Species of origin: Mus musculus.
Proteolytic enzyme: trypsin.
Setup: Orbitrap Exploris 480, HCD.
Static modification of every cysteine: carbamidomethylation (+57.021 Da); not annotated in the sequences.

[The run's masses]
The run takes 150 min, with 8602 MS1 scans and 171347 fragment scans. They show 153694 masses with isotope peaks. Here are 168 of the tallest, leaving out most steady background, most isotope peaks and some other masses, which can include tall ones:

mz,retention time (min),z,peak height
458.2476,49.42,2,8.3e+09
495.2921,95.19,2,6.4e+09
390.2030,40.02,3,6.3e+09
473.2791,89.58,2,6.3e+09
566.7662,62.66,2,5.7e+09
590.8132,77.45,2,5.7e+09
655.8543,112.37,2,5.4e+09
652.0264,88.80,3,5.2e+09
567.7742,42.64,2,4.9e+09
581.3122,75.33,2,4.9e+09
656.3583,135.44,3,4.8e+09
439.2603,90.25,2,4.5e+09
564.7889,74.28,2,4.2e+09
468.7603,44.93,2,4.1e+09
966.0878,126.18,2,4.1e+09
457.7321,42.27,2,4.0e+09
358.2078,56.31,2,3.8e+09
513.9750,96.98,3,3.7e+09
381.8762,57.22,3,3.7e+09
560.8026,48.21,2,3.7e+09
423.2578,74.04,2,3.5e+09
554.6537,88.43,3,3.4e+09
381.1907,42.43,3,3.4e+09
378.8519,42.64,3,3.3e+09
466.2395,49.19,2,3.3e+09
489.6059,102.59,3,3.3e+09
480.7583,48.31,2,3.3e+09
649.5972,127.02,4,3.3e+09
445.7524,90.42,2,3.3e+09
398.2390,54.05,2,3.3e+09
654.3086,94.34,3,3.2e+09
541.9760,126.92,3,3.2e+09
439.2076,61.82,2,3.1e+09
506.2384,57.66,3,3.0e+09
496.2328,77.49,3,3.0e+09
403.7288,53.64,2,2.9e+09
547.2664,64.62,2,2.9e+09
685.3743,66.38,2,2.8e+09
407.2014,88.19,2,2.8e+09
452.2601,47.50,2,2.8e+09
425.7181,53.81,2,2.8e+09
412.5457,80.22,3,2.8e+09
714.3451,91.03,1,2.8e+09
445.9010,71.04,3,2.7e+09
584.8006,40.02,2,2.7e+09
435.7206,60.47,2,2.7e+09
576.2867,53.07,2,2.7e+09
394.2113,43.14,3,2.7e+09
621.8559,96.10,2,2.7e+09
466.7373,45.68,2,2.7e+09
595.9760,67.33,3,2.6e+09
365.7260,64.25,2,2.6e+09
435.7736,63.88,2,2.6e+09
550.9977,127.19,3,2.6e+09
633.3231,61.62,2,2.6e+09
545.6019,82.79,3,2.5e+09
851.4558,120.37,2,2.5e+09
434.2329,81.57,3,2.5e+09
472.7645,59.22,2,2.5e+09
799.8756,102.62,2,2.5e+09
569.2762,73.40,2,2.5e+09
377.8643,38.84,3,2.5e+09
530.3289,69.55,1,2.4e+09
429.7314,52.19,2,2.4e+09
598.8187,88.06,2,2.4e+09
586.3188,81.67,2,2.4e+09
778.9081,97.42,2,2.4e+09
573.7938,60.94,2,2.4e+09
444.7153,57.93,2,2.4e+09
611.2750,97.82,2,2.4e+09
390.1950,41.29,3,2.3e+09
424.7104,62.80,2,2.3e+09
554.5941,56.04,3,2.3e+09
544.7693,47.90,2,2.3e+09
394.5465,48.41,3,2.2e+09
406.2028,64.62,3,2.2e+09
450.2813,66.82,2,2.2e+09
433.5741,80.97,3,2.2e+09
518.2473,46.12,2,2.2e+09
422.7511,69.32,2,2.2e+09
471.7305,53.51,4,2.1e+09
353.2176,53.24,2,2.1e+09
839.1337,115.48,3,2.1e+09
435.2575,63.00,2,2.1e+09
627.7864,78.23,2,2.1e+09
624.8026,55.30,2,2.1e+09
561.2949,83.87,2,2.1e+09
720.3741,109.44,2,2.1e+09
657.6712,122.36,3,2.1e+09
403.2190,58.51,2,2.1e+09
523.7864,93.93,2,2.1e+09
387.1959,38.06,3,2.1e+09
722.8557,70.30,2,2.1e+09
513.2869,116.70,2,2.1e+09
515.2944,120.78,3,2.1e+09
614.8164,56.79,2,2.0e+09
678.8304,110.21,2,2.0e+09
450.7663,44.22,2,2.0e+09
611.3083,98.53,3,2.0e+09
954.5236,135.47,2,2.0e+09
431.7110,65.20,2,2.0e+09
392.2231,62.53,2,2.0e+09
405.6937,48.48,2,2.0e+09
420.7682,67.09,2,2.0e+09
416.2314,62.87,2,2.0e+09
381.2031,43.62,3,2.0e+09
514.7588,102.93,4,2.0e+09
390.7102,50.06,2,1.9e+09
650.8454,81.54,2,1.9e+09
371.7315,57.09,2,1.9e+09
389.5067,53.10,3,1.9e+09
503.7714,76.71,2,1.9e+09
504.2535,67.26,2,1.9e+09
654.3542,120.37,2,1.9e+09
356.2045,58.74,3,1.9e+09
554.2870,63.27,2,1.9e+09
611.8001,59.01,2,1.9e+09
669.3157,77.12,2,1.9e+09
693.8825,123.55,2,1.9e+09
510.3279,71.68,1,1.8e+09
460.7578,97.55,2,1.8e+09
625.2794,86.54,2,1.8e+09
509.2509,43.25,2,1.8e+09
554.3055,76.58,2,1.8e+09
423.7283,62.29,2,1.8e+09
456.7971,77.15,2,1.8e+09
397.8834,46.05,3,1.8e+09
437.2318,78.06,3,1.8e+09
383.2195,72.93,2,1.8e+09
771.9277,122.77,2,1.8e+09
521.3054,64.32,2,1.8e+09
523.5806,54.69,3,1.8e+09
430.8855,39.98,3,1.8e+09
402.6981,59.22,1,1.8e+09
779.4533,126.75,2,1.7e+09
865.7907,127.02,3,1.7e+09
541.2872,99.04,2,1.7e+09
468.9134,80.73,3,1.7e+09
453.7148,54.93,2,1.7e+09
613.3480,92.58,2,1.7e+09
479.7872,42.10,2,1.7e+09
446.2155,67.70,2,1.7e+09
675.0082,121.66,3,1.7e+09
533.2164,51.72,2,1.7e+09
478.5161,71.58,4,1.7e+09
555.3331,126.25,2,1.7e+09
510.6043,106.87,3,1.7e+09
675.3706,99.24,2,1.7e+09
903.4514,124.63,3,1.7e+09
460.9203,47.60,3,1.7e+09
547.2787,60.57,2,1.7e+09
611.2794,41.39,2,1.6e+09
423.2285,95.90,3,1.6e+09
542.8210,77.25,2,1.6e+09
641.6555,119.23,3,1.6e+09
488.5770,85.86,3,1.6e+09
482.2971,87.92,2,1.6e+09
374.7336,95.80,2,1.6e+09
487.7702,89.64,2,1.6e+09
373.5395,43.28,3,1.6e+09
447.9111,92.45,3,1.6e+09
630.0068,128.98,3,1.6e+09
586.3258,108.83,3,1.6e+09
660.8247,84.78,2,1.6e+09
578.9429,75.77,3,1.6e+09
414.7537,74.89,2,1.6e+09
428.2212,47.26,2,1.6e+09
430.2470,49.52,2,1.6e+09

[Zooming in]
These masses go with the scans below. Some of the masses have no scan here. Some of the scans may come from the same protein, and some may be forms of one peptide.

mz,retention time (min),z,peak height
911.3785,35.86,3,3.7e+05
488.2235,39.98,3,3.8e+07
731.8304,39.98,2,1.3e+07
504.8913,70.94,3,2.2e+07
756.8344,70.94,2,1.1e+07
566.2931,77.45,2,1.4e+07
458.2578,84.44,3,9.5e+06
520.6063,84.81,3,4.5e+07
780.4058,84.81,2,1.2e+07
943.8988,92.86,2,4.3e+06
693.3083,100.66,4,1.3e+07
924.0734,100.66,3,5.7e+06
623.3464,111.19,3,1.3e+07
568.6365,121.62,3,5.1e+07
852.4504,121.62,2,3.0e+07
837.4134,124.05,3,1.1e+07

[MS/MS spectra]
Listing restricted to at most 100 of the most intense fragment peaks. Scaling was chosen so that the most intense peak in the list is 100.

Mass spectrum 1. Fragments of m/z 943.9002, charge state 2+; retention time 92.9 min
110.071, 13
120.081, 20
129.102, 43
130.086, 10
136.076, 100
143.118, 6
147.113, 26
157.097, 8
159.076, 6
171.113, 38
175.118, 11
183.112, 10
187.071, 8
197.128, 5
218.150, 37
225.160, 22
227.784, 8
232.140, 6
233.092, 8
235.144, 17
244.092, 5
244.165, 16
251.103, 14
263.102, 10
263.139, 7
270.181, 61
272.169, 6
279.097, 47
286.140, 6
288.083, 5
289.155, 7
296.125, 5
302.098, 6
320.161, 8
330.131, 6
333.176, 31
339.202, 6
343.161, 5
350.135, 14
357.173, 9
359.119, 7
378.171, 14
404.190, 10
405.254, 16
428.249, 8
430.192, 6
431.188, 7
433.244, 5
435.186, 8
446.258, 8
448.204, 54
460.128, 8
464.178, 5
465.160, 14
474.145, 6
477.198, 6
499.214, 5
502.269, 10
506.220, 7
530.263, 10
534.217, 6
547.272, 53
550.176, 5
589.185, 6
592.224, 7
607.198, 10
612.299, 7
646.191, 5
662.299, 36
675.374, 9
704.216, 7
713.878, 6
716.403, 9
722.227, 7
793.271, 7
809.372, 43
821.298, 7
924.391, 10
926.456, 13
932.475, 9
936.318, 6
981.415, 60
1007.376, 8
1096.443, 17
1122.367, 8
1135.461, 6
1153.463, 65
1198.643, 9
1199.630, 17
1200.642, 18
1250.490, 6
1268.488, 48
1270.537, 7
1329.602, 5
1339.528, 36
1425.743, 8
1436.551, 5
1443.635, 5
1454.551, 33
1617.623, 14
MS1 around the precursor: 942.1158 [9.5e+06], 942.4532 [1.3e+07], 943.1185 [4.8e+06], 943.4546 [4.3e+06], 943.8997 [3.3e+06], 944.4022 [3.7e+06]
Putative peptide: LGVYDADGDGDFDVDDAK, probability 0.99
Protein: Aspartyl/asparaginyl beta-hydroxylase (Asph, Q8BSY0)
Interpreted peaks: 147.113: y1 | 218.150: y2 | 333.176: y3 | 448.204: y4 | 547.272: y5 | 662.299: y6 | 809.372: y7 | 924.391: y8 | 981.415: y9 | 1096.443: y10 | 1153.463: y11 | 1268.488: y12 | 1339.528: y13 | 1454.551: y14 | 1617.623: y15 | 171.113: b2 | 270.181: b3 | 433.244: b4 | 129.102: y1-H2O | 130.086: y1-NH3 | 430.192: y4-H2O | 1135.461: y11-H2O | 1250.490: y12-H2O | 1436.551: y14-H2O | 530.263: b5-H2O | 143.118: a2 | 157.097: internal-GV | 159.076: internal-DA-CO | 187.071: internal-DA | 235.144: internal-VY-CO | 244.092: internal-ADG | 251.103: internal-YD-CO | 263.102: internal-DF | 263.139: internal-VY | 279.097: internal-YD | 288.083: internal-DGD | 302.098: internal-DAD | 320.161: internal-GVY | 330.131: internal-DVD | 350.135: internal-YDA | 359.119: internal-DADG | 435.186: internal-GVYD | 465.160: internal-YDAD | 477.198: internal-DFDV | 120.081: immonium F | 136.076: immonium Y

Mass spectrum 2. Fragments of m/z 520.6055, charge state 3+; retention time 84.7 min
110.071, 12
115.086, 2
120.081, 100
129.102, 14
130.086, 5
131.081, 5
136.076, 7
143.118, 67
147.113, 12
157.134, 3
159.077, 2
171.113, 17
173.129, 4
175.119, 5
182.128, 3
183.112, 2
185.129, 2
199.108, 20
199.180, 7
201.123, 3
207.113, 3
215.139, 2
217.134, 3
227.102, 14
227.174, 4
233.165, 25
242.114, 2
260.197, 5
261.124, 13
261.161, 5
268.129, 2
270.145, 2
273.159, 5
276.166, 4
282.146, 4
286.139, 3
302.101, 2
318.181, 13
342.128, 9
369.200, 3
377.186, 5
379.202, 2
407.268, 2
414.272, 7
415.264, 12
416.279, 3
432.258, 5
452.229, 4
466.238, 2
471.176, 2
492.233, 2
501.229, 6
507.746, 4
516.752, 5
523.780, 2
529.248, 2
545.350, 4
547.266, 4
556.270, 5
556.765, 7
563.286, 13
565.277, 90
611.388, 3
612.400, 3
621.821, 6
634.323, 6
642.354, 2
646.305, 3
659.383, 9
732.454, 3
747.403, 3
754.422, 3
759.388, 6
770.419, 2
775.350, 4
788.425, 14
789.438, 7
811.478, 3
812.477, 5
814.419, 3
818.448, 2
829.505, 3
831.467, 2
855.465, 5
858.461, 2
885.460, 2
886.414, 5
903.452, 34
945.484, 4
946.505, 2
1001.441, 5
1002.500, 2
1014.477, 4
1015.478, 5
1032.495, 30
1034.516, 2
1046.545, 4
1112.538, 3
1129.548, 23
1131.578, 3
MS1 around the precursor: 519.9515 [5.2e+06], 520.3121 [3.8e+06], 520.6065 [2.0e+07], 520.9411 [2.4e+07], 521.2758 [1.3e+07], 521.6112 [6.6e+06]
Putative peptide: GLFLPEDENLREK, probability 0.99
Protein: Aspartyl/asparaginyl beta-hydroxylase (Asph, Q8BSY0)
Interpreted peaks: 147.113: y1 | 432.258: y3 | 659.383: y5 | 788.425: y6 | 903.452: y7 | 452.229: y7^2 | 1032.495: y8 | 516.752: y8^2 | 1129.548: y9 | 565.277: y9^2 | 621.821: y10^2 | 171.113: b2 | 318.181: b3 | 1015.478: b9 | 129.102: y1-H2O | 130.086: y1-NH3 | 642.354: y5-NH3 | 770.419: y6-H2O | 1014.477: y8-H2O | 507.746: y8-H2O^2 | 556.270: y9-H2O^2 | 556.765: y9-NH3^2 | 634.323: b11-NH3^2 | 143.118: a2 | 199.108: internal-PE-CO | 227.102: internal-PE | 233.165: internal-LF-CO | 261.161: internal-LF | 342.128: internal-PED | 471.176: internal-PEDE | 120.081: immonium F

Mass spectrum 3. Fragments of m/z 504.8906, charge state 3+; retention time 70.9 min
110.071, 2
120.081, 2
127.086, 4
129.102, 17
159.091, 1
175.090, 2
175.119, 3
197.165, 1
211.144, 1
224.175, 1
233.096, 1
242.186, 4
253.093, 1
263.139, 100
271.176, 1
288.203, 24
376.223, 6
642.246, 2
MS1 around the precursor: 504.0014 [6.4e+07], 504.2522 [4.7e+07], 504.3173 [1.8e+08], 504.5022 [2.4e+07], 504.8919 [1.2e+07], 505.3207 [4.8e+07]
Putative peptide: AMEMTWNNMEKK, probability 0.60
Protein: Nucleolar transcription factor 1 (Ubtf, P25976), if the peptide is right
Interpreted peaks: 129.102: y1-H2O | 175.090: a2 | 159.091: immonium W

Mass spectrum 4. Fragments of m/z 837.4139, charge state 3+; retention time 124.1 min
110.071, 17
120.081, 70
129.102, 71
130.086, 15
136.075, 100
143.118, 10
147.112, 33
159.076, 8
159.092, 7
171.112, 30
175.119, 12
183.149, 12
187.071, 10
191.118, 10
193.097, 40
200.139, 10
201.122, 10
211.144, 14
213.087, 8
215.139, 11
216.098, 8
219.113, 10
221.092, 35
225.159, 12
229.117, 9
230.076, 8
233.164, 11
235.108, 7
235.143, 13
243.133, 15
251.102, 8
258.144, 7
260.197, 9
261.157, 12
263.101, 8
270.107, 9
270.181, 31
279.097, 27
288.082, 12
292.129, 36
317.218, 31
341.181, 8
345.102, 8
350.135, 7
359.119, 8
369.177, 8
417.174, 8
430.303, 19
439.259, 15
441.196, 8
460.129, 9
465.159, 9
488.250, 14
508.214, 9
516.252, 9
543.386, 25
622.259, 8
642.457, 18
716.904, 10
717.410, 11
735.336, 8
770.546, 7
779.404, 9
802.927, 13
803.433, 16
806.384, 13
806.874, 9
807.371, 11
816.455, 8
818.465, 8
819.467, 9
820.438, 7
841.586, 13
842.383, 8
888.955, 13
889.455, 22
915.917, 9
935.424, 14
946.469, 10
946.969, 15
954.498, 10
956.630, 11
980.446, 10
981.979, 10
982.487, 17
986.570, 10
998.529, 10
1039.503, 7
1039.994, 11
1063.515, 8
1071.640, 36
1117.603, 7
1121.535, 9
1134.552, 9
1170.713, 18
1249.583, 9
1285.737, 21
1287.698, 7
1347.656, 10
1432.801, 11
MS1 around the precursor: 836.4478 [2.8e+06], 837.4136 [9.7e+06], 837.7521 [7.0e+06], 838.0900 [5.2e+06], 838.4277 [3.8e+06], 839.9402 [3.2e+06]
Compared with scan 1, this peptide measures about 623.43 Da heavier. The peaks in common include that scan's b2, b3 and y1. Moved by the same mass: scan 1's y2 to 841.586 (y8 here), y4 to 1071.640 (y10 here), y5 to 1170.713 (y11 here), y6 to 1285.737 (y12 here), y7 to 1432.801 (y13 here).
Putative peptide: LGVYDADGDGDFDVDDAKVLLGLK, probability 0.99
Protein: Aspartyl/asparaginyl beta-hydroxylase (Asph, Q8BSY0)
Interpreted peaks: 147.112: y1 | 260.197: y2 | 317.218: y3 | 430.303: y4 | 543.386: y5 | 642.457: y6 | 770.546: y7 | 841.586: y8 | 1071.640: y10 | 1170.713: y11 | 1285.737: y12 | 1432.801: y13 | 716.904: y13^2 | 802.927: y15^2 | 888.955: y17^2 | 946.469: y18^2 | 981.979: y19^2 | 1039.503: y20^2 | 171.112: b2 | 270.181: b3 | 129.102: y1-H2O | 130.086: y1-NH3 | 143.118: a2 | 230.076: internal-GDG | 288.082: internal-DGD | 345.102: internal-DGDG | 350.135: internal-YDA | 359.119: internal-DADG | 465.159: internal-YDAD | 120.081: immonium F | 136.075: immonium Y | 717.410: y13^2+i | 803.433: y15^2+i | 889.455: y17^2+i | 946.969: y18^2+i | 982.487: y19^2+i

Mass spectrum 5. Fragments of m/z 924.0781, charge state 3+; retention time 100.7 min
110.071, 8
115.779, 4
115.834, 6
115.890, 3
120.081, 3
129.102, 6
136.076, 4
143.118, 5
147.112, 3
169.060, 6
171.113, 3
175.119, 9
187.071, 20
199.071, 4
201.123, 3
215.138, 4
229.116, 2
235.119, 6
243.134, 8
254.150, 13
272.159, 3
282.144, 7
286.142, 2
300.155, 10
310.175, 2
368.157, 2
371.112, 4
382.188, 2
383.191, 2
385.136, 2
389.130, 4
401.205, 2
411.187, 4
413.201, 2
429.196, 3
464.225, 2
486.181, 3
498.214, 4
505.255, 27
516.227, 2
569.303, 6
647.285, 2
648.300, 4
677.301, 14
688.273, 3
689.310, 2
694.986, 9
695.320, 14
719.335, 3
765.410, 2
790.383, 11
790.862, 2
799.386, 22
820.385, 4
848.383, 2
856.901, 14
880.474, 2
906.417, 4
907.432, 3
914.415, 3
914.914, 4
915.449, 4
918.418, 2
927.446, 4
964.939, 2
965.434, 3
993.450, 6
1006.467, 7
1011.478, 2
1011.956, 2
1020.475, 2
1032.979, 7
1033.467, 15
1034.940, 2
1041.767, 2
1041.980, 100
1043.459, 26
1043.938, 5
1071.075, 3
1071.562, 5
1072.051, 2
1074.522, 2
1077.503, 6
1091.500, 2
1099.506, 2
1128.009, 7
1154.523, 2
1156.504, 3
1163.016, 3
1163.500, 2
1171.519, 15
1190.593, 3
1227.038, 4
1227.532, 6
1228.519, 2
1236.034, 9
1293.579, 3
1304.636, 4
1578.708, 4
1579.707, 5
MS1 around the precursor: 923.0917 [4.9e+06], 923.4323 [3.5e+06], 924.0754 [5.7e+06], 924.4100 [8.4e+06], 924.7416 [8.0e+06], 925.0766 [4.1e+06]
Putative peptide: EGIESGDPGTDDGRFYFHLGDAMQR, probability 0.99
Protein: Aspartyl/asparaginyl beta-hydroxylase (Asph, Q8BSY0)
Interpreted peaks: 175.119: y1 | 505.255: y4 | 677.301: y6 | 790.383: y7 | 927.446: y8 | 464.225: y8^2 | 1074.522: y9 | 799.386: y13^2 | 856.901: y14^2 | 914.415: y15^2 | 964.939: y16^2 | 993.450: y17^2 | 1041.980: y18^2 | 1128.009: y20^2 | 1171.519: y21^2 | 1236.034: y22^2 | 187.071: b2 | 300.155: b3 | 429.196: b4 | 516.227: b5 | 688.273: b7 | 848.383: y14-NH3^2 | 1032.979: y18-H2O^2 | 1033.467: y18-NH3^2 | 1163.016: y21-NH3^2 | 1227.038: y22-H2O^2 | 1227.532: y22-NH3^2 | 169.060: b2-H2O | 282.144: b3-H2O | 411.187: b4-H2O | 498.214: b5-H2O | 272.159: a3 | 401.205: a4 | 143.118: internal-GI-CO | 171.113: internal-GI | 215.138: internal-IE-CO | 243.134: internal-IE | 286.142: internal-LGD | 389.130: internal-ESGD | 486.181: internal-PGTDD | 110.071: immonium H | 120.081: immonium F | 136.076: immonium Y | 914.914: y15^2+i | 965.434: y16^2+i

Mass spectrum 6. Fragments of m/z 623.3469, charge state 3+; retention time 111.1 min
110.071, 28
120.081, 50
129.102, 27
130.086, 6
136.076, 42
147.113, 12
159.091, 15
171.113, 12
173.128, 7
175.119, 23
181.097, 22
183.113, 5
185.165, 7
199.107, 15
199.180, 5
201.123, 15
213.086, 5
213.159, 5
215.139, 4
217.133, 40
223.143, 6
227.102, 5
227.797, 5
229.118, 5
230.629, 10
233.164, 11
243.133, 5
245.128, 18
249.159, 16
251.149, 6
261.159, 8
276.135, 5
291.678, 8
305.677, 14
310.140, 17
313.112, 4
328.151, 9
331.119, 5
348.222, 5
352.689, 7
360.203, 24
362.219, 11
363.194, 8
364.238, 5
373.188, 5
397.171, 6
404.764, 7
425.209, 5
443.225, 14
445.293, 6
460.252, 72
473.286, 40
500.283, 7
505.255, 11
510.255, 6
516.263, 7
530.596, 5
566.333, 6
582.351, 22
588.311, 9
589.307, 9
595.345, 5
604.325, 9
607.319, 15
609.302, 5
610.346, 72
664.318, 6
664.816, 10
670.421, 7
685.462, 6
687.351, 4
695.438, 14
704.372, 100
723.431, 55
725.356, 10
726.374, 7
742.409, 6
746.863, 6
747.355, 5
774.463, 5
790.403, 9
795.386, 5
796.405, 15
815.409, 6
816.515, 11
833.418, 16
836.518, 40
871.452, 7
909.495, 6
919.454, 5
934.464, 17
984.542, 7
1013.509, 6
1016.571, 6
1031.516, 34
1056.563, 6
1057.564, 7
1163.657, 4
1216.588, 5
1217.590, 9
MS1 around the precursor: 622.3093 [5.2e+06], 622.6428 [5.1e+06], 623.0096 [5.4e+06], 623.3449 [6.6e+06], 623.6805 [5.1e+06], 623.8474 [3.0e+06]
Putative peptide: IHMQVWKKLQNSISR, probability 0.85
Protein: Uncharacterized protein (Cntn1, Q3UYF2)
Interpreted peaks: 175.119: y1 | 704.372: y6 | 352.689: y6^2 | 473.286: y8^2 | 251.149: b2 | 510.255: b4 | 795.386: b6 | 245.128: y2-NH3 | 687.351: y6-NH3 | 110.071: immonium H | 159.091: immonium W

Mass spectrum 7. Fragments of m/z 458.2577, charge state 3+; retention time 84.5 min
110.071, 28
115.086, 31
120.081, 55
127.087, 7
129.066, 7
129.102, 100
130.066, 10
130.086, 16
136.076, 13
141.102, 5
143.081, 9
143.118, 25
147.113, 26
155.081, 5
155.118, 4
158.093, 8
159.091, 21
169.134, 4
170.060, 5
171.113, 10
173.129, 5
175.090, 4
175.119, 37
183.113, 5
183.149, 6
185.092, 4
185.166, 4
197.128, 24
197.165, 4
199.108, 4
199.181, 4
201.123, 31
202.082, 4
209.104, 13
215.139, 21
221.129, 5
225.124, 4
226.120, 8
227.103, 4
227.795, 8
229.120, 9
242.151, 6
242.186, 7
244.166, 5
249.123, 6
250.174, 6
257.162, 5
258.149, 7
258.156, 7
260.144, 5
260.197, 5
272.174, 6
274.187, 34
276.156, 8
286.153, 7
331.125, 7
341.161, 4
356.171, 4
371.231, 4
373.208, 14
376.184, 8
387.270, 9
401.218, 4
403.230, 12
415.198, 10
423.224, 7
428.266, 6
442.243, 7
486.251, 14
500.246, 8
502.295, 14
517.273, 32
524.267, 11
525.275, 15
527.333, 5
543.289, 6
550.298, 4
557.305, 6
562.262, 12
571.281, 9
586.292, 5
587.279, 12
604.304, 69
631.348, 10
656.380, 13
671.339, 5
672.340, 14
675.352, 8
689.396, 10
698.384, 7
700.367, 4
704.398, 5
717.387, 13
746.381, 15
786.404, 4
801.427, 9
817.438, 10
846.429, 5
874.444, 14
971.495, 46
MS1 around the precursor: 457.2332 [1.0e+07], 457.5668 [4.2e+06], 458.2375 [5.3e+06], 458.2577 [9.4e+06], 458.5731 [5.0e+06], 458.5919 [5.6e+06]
Putative peptide: LKWVEISNEVR, probability 0.99
Protein: Nucleolar transcription factor 1 (Ubtf, P25976)
Interpreted peaks: 175.119: y1 | 274.187: y2 | 403.230: y3 | 517.273: y4 | 604.304: y5 | 717.387: y6 | 846.429: y7 | 242.186: b2 | 428.266: b3 | 527.333: b4 | 656.380: b5 | 550.298: b9^2 | 158.093: y1-NH3 | 257.162: y2-NH3 | 500.246: y4-NH3 | 586.292: y5-H2O | 587.279: y5-NH3 | 700.367: y6-NH3 | 331.125: internal-SNE | 415.198: internal-WVE | 543.289: internal-KWVE | 159.091: immonium W

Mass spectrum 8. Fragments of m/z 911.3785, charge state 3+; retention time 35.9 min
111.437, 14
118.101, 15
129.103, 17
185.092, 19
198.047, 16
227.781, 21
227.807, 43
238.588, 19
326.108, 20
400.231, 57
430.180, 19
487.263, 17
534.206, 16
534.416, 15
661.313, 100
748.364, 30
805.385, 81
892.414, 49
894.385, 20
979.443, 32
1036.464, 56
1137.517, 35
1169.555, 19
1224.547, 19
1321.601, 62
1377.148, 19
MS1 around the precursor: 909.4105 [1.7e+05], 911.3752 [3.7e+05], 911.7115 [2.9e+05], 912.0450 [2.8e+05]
Putative peptide: GGGGNSSSSGSGSGSGSGSPSTGSSGSSSSPGAR, probability 0.90
Protein: Aspartyl/asparaginyl beta-hydroxylase (Asph, Q8BSY0)
Interpreted peaks: 400.231: y4 | 487.263: y5 | 748.364: y8 | 805.385: y9 | 892.414: y10 | 979.443: y11 | 1036.464: y12 | 1137.517: y13 | 1224.547: y14 | 1321.601: y15 | 326.108: b5-NH3 | 185.092: internal-SP

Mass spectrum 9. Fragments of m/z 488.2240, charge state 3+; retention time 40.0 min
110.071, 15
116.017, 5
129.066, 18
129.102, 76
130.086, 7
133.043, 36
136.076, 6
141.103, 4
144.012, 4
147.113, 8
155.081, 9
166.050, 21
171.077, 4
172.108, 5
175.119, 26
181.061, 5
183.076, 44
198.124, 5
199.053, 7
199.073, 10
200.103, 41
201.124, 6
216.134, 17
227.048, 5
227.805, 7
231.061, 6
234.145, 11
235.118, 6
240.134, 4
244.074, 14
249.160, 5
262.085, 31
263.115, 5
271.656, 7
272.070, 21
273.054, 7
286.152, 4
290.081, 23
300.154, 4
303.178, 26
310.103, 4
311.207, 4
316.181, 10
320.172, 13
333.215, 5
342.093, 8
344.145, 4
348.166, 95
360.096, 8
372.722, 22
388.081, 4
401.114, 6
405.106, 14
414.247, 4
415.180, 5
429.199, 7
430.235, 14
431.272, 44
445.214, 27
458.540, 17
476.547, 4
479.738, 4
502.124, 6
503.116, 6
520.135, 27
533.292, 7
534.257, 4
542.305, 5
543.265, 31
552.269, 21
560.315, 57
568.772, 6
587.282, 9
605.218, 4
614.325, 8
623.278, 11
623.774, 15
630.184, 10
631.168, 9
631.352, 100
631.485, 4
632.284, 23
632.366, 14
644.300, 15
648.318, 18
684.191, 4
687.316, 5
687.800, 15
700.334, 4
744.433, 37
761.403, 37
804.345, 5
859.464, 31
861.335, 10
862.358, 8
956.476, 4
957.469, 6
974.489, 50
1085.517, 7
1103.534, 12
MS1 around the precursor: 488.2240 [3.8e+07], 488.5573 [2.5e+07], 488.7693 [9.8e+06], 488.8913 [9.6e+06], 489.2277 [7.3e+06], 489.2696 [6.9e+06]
Putative peptide: AQCEDDLAEKQR, probability 0.99
Protein: Aspartyl/asparaginyl beta-hydroxylase (Asph, Q8BSY0)
Interpreted peaks: 175.119: y1 | 303.178: y2 | 431.272: y3 | 560.315: y4 | 631.352: y5 | 316.181: y5^2 | 744.433: y6 | 372.722: y6^2 | 859.464: y7 | 430.235: y7^2 | 974.489: y8 | 1103.534: y9 | 552.269: y9^2 | 632.284: y10^2 | 200.103: b2 | 286.152: y2-NH3 | 414.247: y3-NH3 | 542.305: y4-H2O | 271.656: y4-H2O^2 | 614.325: y5-NH3 | 956.476: y8-H2O | 957.469: y8-NH3 | 1085.517: y9-H2O | 543.265: y9-H2O^2 | 623.278: y10-H2O^2 | 623.774: y10-NH3^2 | 687.800: y11-NH3^2 | 183.076: b2-NH3 | 172.108: a2 | 231.061: internal-DD | 262.085: internal-CE-CO | 272.070: internal-CE-H2O | 290.081: internal-CE | 300.154: internal-DLA | 344.145: internal-DDL | 405.106: internal-CED | 415.180: internal-DDLA | 429.199: internal-DLAE | 520.135: internal-CEDD | 133.043: immonium C(cam)
Probably mixed in: SKLDAEVSK (2+, m/z 488.77): 147.113: y1 | 216.134: b2 | 234.145: y2 | 333.215: y3 | 533.292: y5 | 648.318: y6 | 761.403: y7

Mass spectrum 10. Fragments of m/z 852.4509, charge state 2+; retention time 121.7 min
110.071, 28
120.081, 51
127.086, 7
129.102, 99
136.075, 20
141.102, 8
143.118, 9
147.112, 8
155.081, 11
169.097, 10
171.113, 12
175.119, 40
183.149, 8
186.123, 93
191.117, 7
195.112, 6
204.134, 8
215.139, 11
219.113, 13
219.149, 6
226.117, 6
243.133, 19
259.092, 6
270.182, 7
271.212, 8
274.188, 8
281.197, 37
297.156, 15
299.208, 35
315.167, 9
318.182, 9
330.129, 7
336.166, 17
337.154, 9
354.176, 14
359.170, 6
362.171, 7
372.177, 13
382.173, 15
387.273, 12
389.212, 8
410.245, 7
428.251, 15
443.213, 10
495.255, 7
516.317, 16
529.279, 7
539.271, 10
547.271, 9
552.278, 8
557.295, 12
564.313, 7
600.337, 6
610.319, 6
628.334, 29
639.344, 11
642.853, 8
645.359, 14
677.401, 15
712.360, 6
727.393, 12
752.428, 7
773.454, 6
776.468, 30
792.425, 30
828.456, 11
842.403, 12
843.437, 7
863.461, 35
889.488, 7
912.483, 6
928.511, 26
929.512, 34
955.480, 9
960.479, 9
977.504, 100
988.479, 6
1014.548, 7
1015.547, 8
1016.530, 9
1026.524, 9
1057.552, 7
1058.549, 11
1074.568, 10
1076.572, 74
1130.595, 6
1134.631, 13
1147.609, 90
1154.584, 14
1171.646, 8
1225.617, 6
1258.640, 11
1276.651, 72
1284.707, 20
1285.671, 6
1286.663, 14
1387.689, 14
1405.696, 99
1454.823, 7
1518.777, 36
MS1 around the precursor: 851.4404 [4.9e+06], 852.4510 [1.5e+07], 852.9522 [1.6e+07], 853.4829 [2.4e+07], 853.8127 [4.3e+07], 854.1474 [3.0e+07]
Putative peptide: GKIEEAVNAFEELVR, probability 0.99
Protein: Aspartyl/asparaginyl beta-hydroxylase (Asph, Q8BSY0)
Interpreted peaks: 175.119: y1 | 274.188: y2 | 387.273: y3 | 516.317: y4 | 645.359: y5 | 792.425: y6 | 863.461: y7 | 977.504: y8 | 1076.572: y9 | 1147.609: y10 | 1276.651: y11 | 1405.696: y12 | 1518.777: y13 | 186.123: b2 | 299.208: b3 | 428.251: b4 | 557.295: b5 | 628.334: b6 | 727.393: b7 | 912.483: b9 | 960.479: y8-NH3 | 1258.640: y11-H2O | 1387.689: y12-H2O | 169.097: b2-NH3 | 281.197: b3-H2O | 610.319: b6-H2O | 271.212: a3 | 600.337: a6 | 191.117: internal-AF-CO | 215.139: internal-IE-CO | 219.113: internal-AF | 243.133: internal-IE | 259.092: internal-EE | 330.129: internal-EEA | 372.177: internal-IEE | 443.213: internal-IEEA | 120.081: immonium F
Probably mixed in: AVFVDLEPTVIDEVR (2+, m/z 851.46): 171.113: b2 | 318.182: b3 | 928.511: y8 | 1057.552: y9 | 1285.671: y11

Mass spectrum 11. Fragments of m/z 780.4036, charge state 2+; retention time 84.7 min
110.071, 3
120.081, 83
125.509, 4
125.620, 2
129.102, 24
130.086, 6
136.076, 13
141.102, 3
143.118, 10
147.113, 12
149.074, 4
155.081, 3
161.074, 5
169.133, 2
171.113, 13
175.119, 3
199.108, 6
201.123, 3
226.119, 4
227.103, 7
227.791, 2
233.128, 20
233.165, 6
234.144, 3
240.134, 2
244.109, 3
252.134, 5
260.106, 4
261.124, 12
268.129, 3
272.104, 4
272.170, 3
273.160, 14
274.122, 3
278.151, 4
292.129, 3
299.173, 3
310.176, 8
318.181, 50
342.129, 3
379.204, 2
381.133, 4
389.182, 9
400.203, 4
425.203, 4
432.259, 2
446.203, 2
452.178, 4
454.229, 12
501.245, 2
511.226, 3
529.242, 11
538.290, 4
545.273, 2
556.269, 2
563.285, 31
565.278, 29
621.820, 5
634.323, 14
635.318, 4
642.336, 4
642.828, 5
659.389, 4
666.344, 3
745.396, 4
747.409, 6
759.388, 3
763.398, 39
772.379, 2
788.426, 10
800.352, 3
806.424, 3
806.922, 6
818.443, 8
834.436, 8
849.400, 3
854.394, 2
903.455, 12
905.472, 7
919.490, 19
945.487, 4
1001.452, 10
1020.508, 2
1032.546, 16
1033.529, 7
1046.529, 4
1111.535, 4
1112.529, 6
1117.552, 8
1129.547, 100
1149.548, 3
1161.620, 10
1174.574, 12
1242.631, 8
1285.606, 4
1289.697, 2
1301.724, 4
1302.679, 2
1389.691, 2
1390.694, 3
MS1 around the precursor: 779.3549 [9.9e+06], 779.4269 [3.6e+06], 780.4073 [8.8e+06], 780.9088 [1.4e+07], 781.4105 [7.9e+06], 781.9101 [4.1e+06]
The same neutral mass as scan 2, in a different charge state and at about the same time. Recurring here: scan 2's y1, y3, y5, y6, y7, y9, y9^2 and y10^2.
Putative peptide: GLFLPEDENLREK, probability 0.99
Protein: Aspartyl/asparaginyl beta-hydroxylase (Asph, Q8BSY0)
Interpreted peaks: 147.113: y1 | 432.259: y3 | 659.389: y5 | 788.426: y6 | 903.455: y7 | 1129.547: y9 | 565.278: y9^2 | 1242.631: y10 | 621.820: y10^2 | 1389.691: y11 | 171.113: b2 | 318.181: b3 | 642.828: b11^2 | 129.102: y1-H2O | 130.086: y1-NH3 | 1112.529: y9-NH3 | 556.269: y9-H2O^2 | 1111.535: b10-NH3 | 634.323: b11-NH3^2 | 143.118: a2 | 199.108: internal-PE-CO | 227.103: internal-PE | 342.129: internal-PED | 120.081: immonium F | 1390.694: y11+i

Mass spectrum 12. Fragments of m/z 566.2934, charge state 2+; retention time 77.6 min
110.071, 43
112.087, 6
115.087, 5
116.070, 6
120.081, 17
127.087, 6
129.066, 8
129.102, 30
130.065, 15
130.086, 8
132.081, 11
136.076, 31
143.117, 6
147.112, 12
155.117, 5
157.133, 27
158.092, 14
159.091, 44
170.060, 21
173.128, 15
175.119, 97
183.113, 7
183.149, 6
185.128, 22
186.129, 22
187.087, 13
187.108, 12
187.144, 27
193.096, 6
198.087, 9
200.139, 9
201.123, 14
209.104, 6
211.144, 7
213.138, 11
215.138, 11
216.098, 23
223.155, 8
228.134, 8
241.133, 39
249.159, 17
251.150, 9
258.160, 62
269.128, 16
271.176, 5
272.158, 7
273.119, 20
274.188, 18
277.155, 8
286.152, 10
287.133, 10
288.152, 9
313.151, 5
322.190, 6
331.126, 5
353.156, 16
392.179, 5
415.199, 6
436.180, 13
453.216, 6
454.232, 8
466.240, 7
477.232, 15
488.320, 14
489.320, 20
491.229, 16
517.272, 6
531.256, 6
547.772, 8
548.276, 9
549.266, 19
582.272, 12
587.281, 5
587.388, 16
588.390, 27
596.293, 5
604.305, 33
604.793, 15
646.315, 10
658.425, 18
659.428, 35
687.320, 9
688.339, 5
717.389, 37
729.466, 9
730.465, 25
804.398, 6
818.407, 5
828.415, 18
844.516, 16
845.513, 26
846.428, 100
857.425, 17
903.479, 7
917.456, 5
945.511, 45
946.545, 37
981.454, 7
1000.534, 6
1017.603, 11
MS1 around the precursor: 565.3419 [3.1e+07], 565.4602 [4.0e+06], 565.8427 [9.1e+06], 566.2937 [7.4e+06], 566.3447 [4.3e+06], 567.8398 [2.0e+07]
Compared with scan 7, this peptide measures about 241.18 Da lighter. Shared peaks include scan 7's y1, y2, y4, y5, y6 and y7. Shifted by that mass: scan 7's b4 to 286.152 (b2 here), b5 to 415.199 (b3 here).
Putative peptide: WVEISNEVR, probability 0.99
Protein: Nucleolar transcription factor 1 (Ubtf, P25976)
Interpreted peaks: 175.119: y1 | 274.188: y2 | 517.272: y4 | 604.305: y5 | 717.389: y6 | 846.428: y7 | 945.511: y8 | 286.152: b2 | 415.199: b3 | 158.092: y1-NH3 | 587.281: y5-NH3 | 828.415: y7-H2O | 258.160: a2 | 331.126: internal-SNE | 112.087: immonium R-NH3 | 159.091: immonium W
Probably mixed in: LATNAAVTVLR (2+, m/z 564.84): 185.128: b2 | 488.320: y4 | 587.388: y5 | 658.425: y6 | 729.466: y7

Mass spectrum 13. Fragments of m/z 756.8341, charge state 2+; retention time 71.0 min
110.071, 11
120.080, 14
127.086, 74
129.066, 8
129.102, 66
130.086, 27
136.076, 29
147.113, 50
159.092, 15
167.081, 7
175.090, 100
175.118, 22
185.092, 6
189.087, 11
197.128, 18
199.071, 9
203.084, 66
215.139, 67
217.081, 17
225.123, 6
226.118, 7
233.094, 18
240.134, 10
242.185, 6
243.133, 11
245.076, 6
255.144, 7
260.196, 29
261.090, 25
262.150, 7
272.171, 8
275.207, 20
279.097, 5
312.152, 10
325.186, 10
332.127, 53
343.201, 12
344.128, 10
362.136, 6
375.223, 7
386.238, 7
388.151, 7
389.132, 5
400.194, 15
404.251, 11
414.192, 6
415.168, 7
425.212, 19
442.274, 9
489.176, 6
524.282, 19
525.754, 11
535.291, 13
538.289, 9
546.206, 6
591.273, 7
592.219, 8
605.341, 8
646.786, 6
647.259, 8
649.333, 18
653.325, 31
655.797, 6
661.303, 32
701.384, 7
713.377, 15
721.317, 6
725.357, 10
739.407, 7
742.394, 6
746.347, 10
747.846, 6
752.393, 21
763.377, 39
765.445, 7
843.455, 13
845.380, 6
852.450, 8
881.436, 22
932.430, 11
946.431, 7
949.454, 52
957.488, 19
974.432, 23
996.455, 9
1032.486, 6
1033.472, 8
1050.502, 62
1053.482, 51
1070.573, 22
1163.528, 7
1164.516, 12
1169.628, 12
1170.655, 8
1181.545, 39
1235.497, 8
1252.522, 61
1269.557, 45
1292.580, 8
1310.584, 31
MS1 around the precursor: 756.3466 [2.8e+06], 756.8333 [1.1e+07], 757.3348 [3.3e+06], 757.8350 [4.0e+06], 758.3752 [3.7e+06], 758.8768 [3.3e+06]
Putative peptide: AMEMTWNNMEKK, probability 0.99
Protein: Nucleolar transcription factor 1 (Ubtf, P25976)
Interpreted peaks: 147.113: y1 | 275.207: y2 | 404.251: y3 | 535.291: y4 | 649.333: y5 | 763.377: y6 | 949.454: y7 | 1050.502: y8 | 525.754: y8^2 | 1181.545: y9 | 591.273: y9^2 | 1310.584: y10 | 655.797: y10^2 | 721.317: y11^2 | 203.084: b2 | 332.127: b3 | 129.102: y1-H2O | 130.086: y1-NH3 | 386.238: y3-H2O | 746.347: y6-NH3 | 932.430: y7-NH3 | 1032.486: y8-H2O | 1033.472: y8-NH3 | 1163.528: y9-H2O | 1164.516: y9-NH3 | 1292.580: y10-H2O | 646.786: y10-H2O^2 | 546.206: b5-H2O | 175.090: a2 | 344.128: internal-EMT-H2O | 362.136: internal-EMT | 489.176: internal-NNME | 159.092: immonium W
Probably mixed in: EISEGDEVEVYSR (2+, m/z 756.34): 175.118: y1 | 243.133: b2 | 262.150: y2 | 425.212: y3 | 524.282: y4 | 653.325: y5 | 752.393: y6 | 881.436: y7 | 996.455: y8 | 1053.482: y9 | 1269.557: y11

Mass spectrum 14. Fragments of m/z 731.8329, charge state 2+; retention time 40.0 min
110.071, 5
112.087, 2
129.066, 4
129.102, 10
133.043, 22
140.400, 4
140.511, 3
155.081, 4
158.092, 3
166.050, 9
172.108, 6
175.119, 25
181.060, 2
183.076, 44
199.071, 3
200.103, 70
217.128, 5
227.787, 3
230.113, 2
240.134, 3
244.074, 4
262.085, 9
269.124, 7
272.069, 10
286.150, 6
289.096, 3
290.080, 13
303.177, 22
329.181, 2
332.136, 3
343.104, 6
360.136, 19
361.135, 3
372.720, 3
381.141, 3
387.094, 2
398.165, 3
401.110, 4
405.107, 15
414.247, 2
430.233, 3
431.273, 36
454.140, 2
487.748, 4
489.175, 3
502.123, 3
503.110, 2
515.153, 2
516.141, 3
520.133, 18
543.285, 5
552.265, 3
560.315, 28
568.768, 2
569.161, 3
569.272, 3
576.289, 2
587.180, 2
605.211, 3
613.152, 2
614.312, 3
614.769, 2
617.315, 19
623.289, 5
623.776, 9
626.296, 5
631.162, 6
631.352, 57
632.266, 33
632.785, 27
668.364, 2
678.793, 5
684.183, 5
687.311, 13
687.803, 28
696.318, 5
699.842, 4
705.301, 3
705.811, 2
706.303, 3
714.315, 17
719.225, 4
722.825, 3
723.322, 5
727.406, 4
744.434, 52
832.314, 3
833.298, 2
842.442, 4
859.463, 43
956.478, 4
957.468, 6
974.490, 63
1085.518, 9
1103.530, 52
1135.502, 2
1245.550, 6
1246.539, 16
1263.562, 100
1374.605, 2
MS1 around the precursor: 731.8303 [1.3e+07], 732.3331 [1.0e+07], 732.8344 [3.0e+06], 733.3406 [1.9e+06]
The same neutral mass as scan 9, at another charge and at about the same time. Recurring here: scan 9's y5, y6, y6^2, y7, y7^2, y8, y9 and y9^2.
Putative peptide: AQCEDDLAEKQR, probability 0.99
Protein: Aspartyl/asparaginyl beta-hydroxylase (Asph, Q8BSY0)
Interpreted peaks: 175.119: y1 | 303.177: y2 | 431.273: y3 | 560.315: y4 | 631.352: y5 | 744.434: y6 | 372.720: y6^2 | 859.463: y7 | 430.233: y7^2 | 974.490: y8 | 487.748: y8^2 | 1103.530: y9 | 552.265: y9^2 | 1263.562: y10 | 696.318: y11^2 | 200.103: b2 | 360.136: b3 | 489.175: b4 | 719.225: b6 | 832.314: b7 | 158.092: y1-NH3 | 286.150: y2-NH3 | 414.247: y3-NH3 | 543.285: y4-NH3 | 727.406: y6-NH3 | 842.442: y7-NH3 | 956.478: y8-H2O | 957.468: y8-NH3 | 1085.518: y9-H2O | 1245.550: y10-H2O | 1246.539: y10-NH3 | 623.776: y10-NH3^2 | 1374.605: y11-NH3 | 687.311: y11-H2O^2 | 687.803: y11-NH3^2 | 183.076: b2-NH3 | 343.104: b3-NH3 | 587.180: b5-NH3 | 172.108: a2 | 332.136: a3 | 722.825: precursor-H2O^2 | 723.322: precursor-NH3^2 | 262.085: internal-CE-CO | 272.069: internal-CE-H2O | 289.096: internal-QC | 290.080: internal-CE | 329.181: internal-AEK | 387.094: internal-CED-H2O | 405.107: internal-CED | 520.133: internal-CEDD | 112.087: immonium R-NH3 | 133.043: immonium C(cam)

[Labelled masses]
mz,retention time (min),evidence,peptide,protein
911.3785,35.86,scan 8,GGGGNSSSSGSGSGSGSGSPSTGSSGSSSSPGAR,Asph
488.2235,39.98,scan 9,AQCEDDLAEKQR,Asph
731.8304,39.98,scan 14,AQCEDDLAEKQR,Asph
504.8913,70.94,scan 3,AMEMTWNNMEKK (uncertain),"Ubtf, if the peptide is right"
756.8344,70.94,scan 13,AMEMTWNNMEKK,Ubtf
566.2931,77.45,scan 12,WVEISNEVR,Ubtf
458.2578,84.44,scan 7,LKWVEISNEVR,Ubtf
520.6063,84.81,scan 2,GLFLPEDENLREK,Asph
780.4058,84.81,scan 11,GLFLPEDENLREK,Asph
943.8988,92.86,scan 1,LGVYDADGDGDFDVDDAK,Asph
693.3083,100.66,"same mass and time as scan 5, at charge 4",EGIESGDPGTDDGRFYFHLGDAMQR,Asph
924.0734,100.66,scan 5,EGIESGDPGTDDGRFYFHLGDAMQR,Asph
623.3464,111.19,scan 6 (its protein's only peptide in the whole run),IHMQVWKKLQNSISR,Cntn1 (rests on one peptide)
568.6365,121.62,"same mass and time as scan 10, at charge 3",GKIEEAVNAFEELVR,Asph
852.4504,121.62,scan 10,GKIEEAVNAFEELVR,Asph
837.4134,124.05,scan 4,LGVYDADGDGDFDVDDAKVLLGLK,Asph

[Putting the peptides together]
- Scans 1, 2, 4, 5, 8, 9, 10, 11 and 14: 7 peptides of Aspartyl/asparaginyl beta-hydroxylase (Asph, Q8BSY0). These scans cover residues 9-42, 96-119, 338-352, 365-376, 496-520 and 593-605 of its 741 residues.
- Scans 7, 12 and 13: 3 peptides of Nucleolar transcription factor 1 (Ubtf, P25976). These scans cover residues 70-80 and 514-525 of its 765 residues. Scan 3 may belong here too.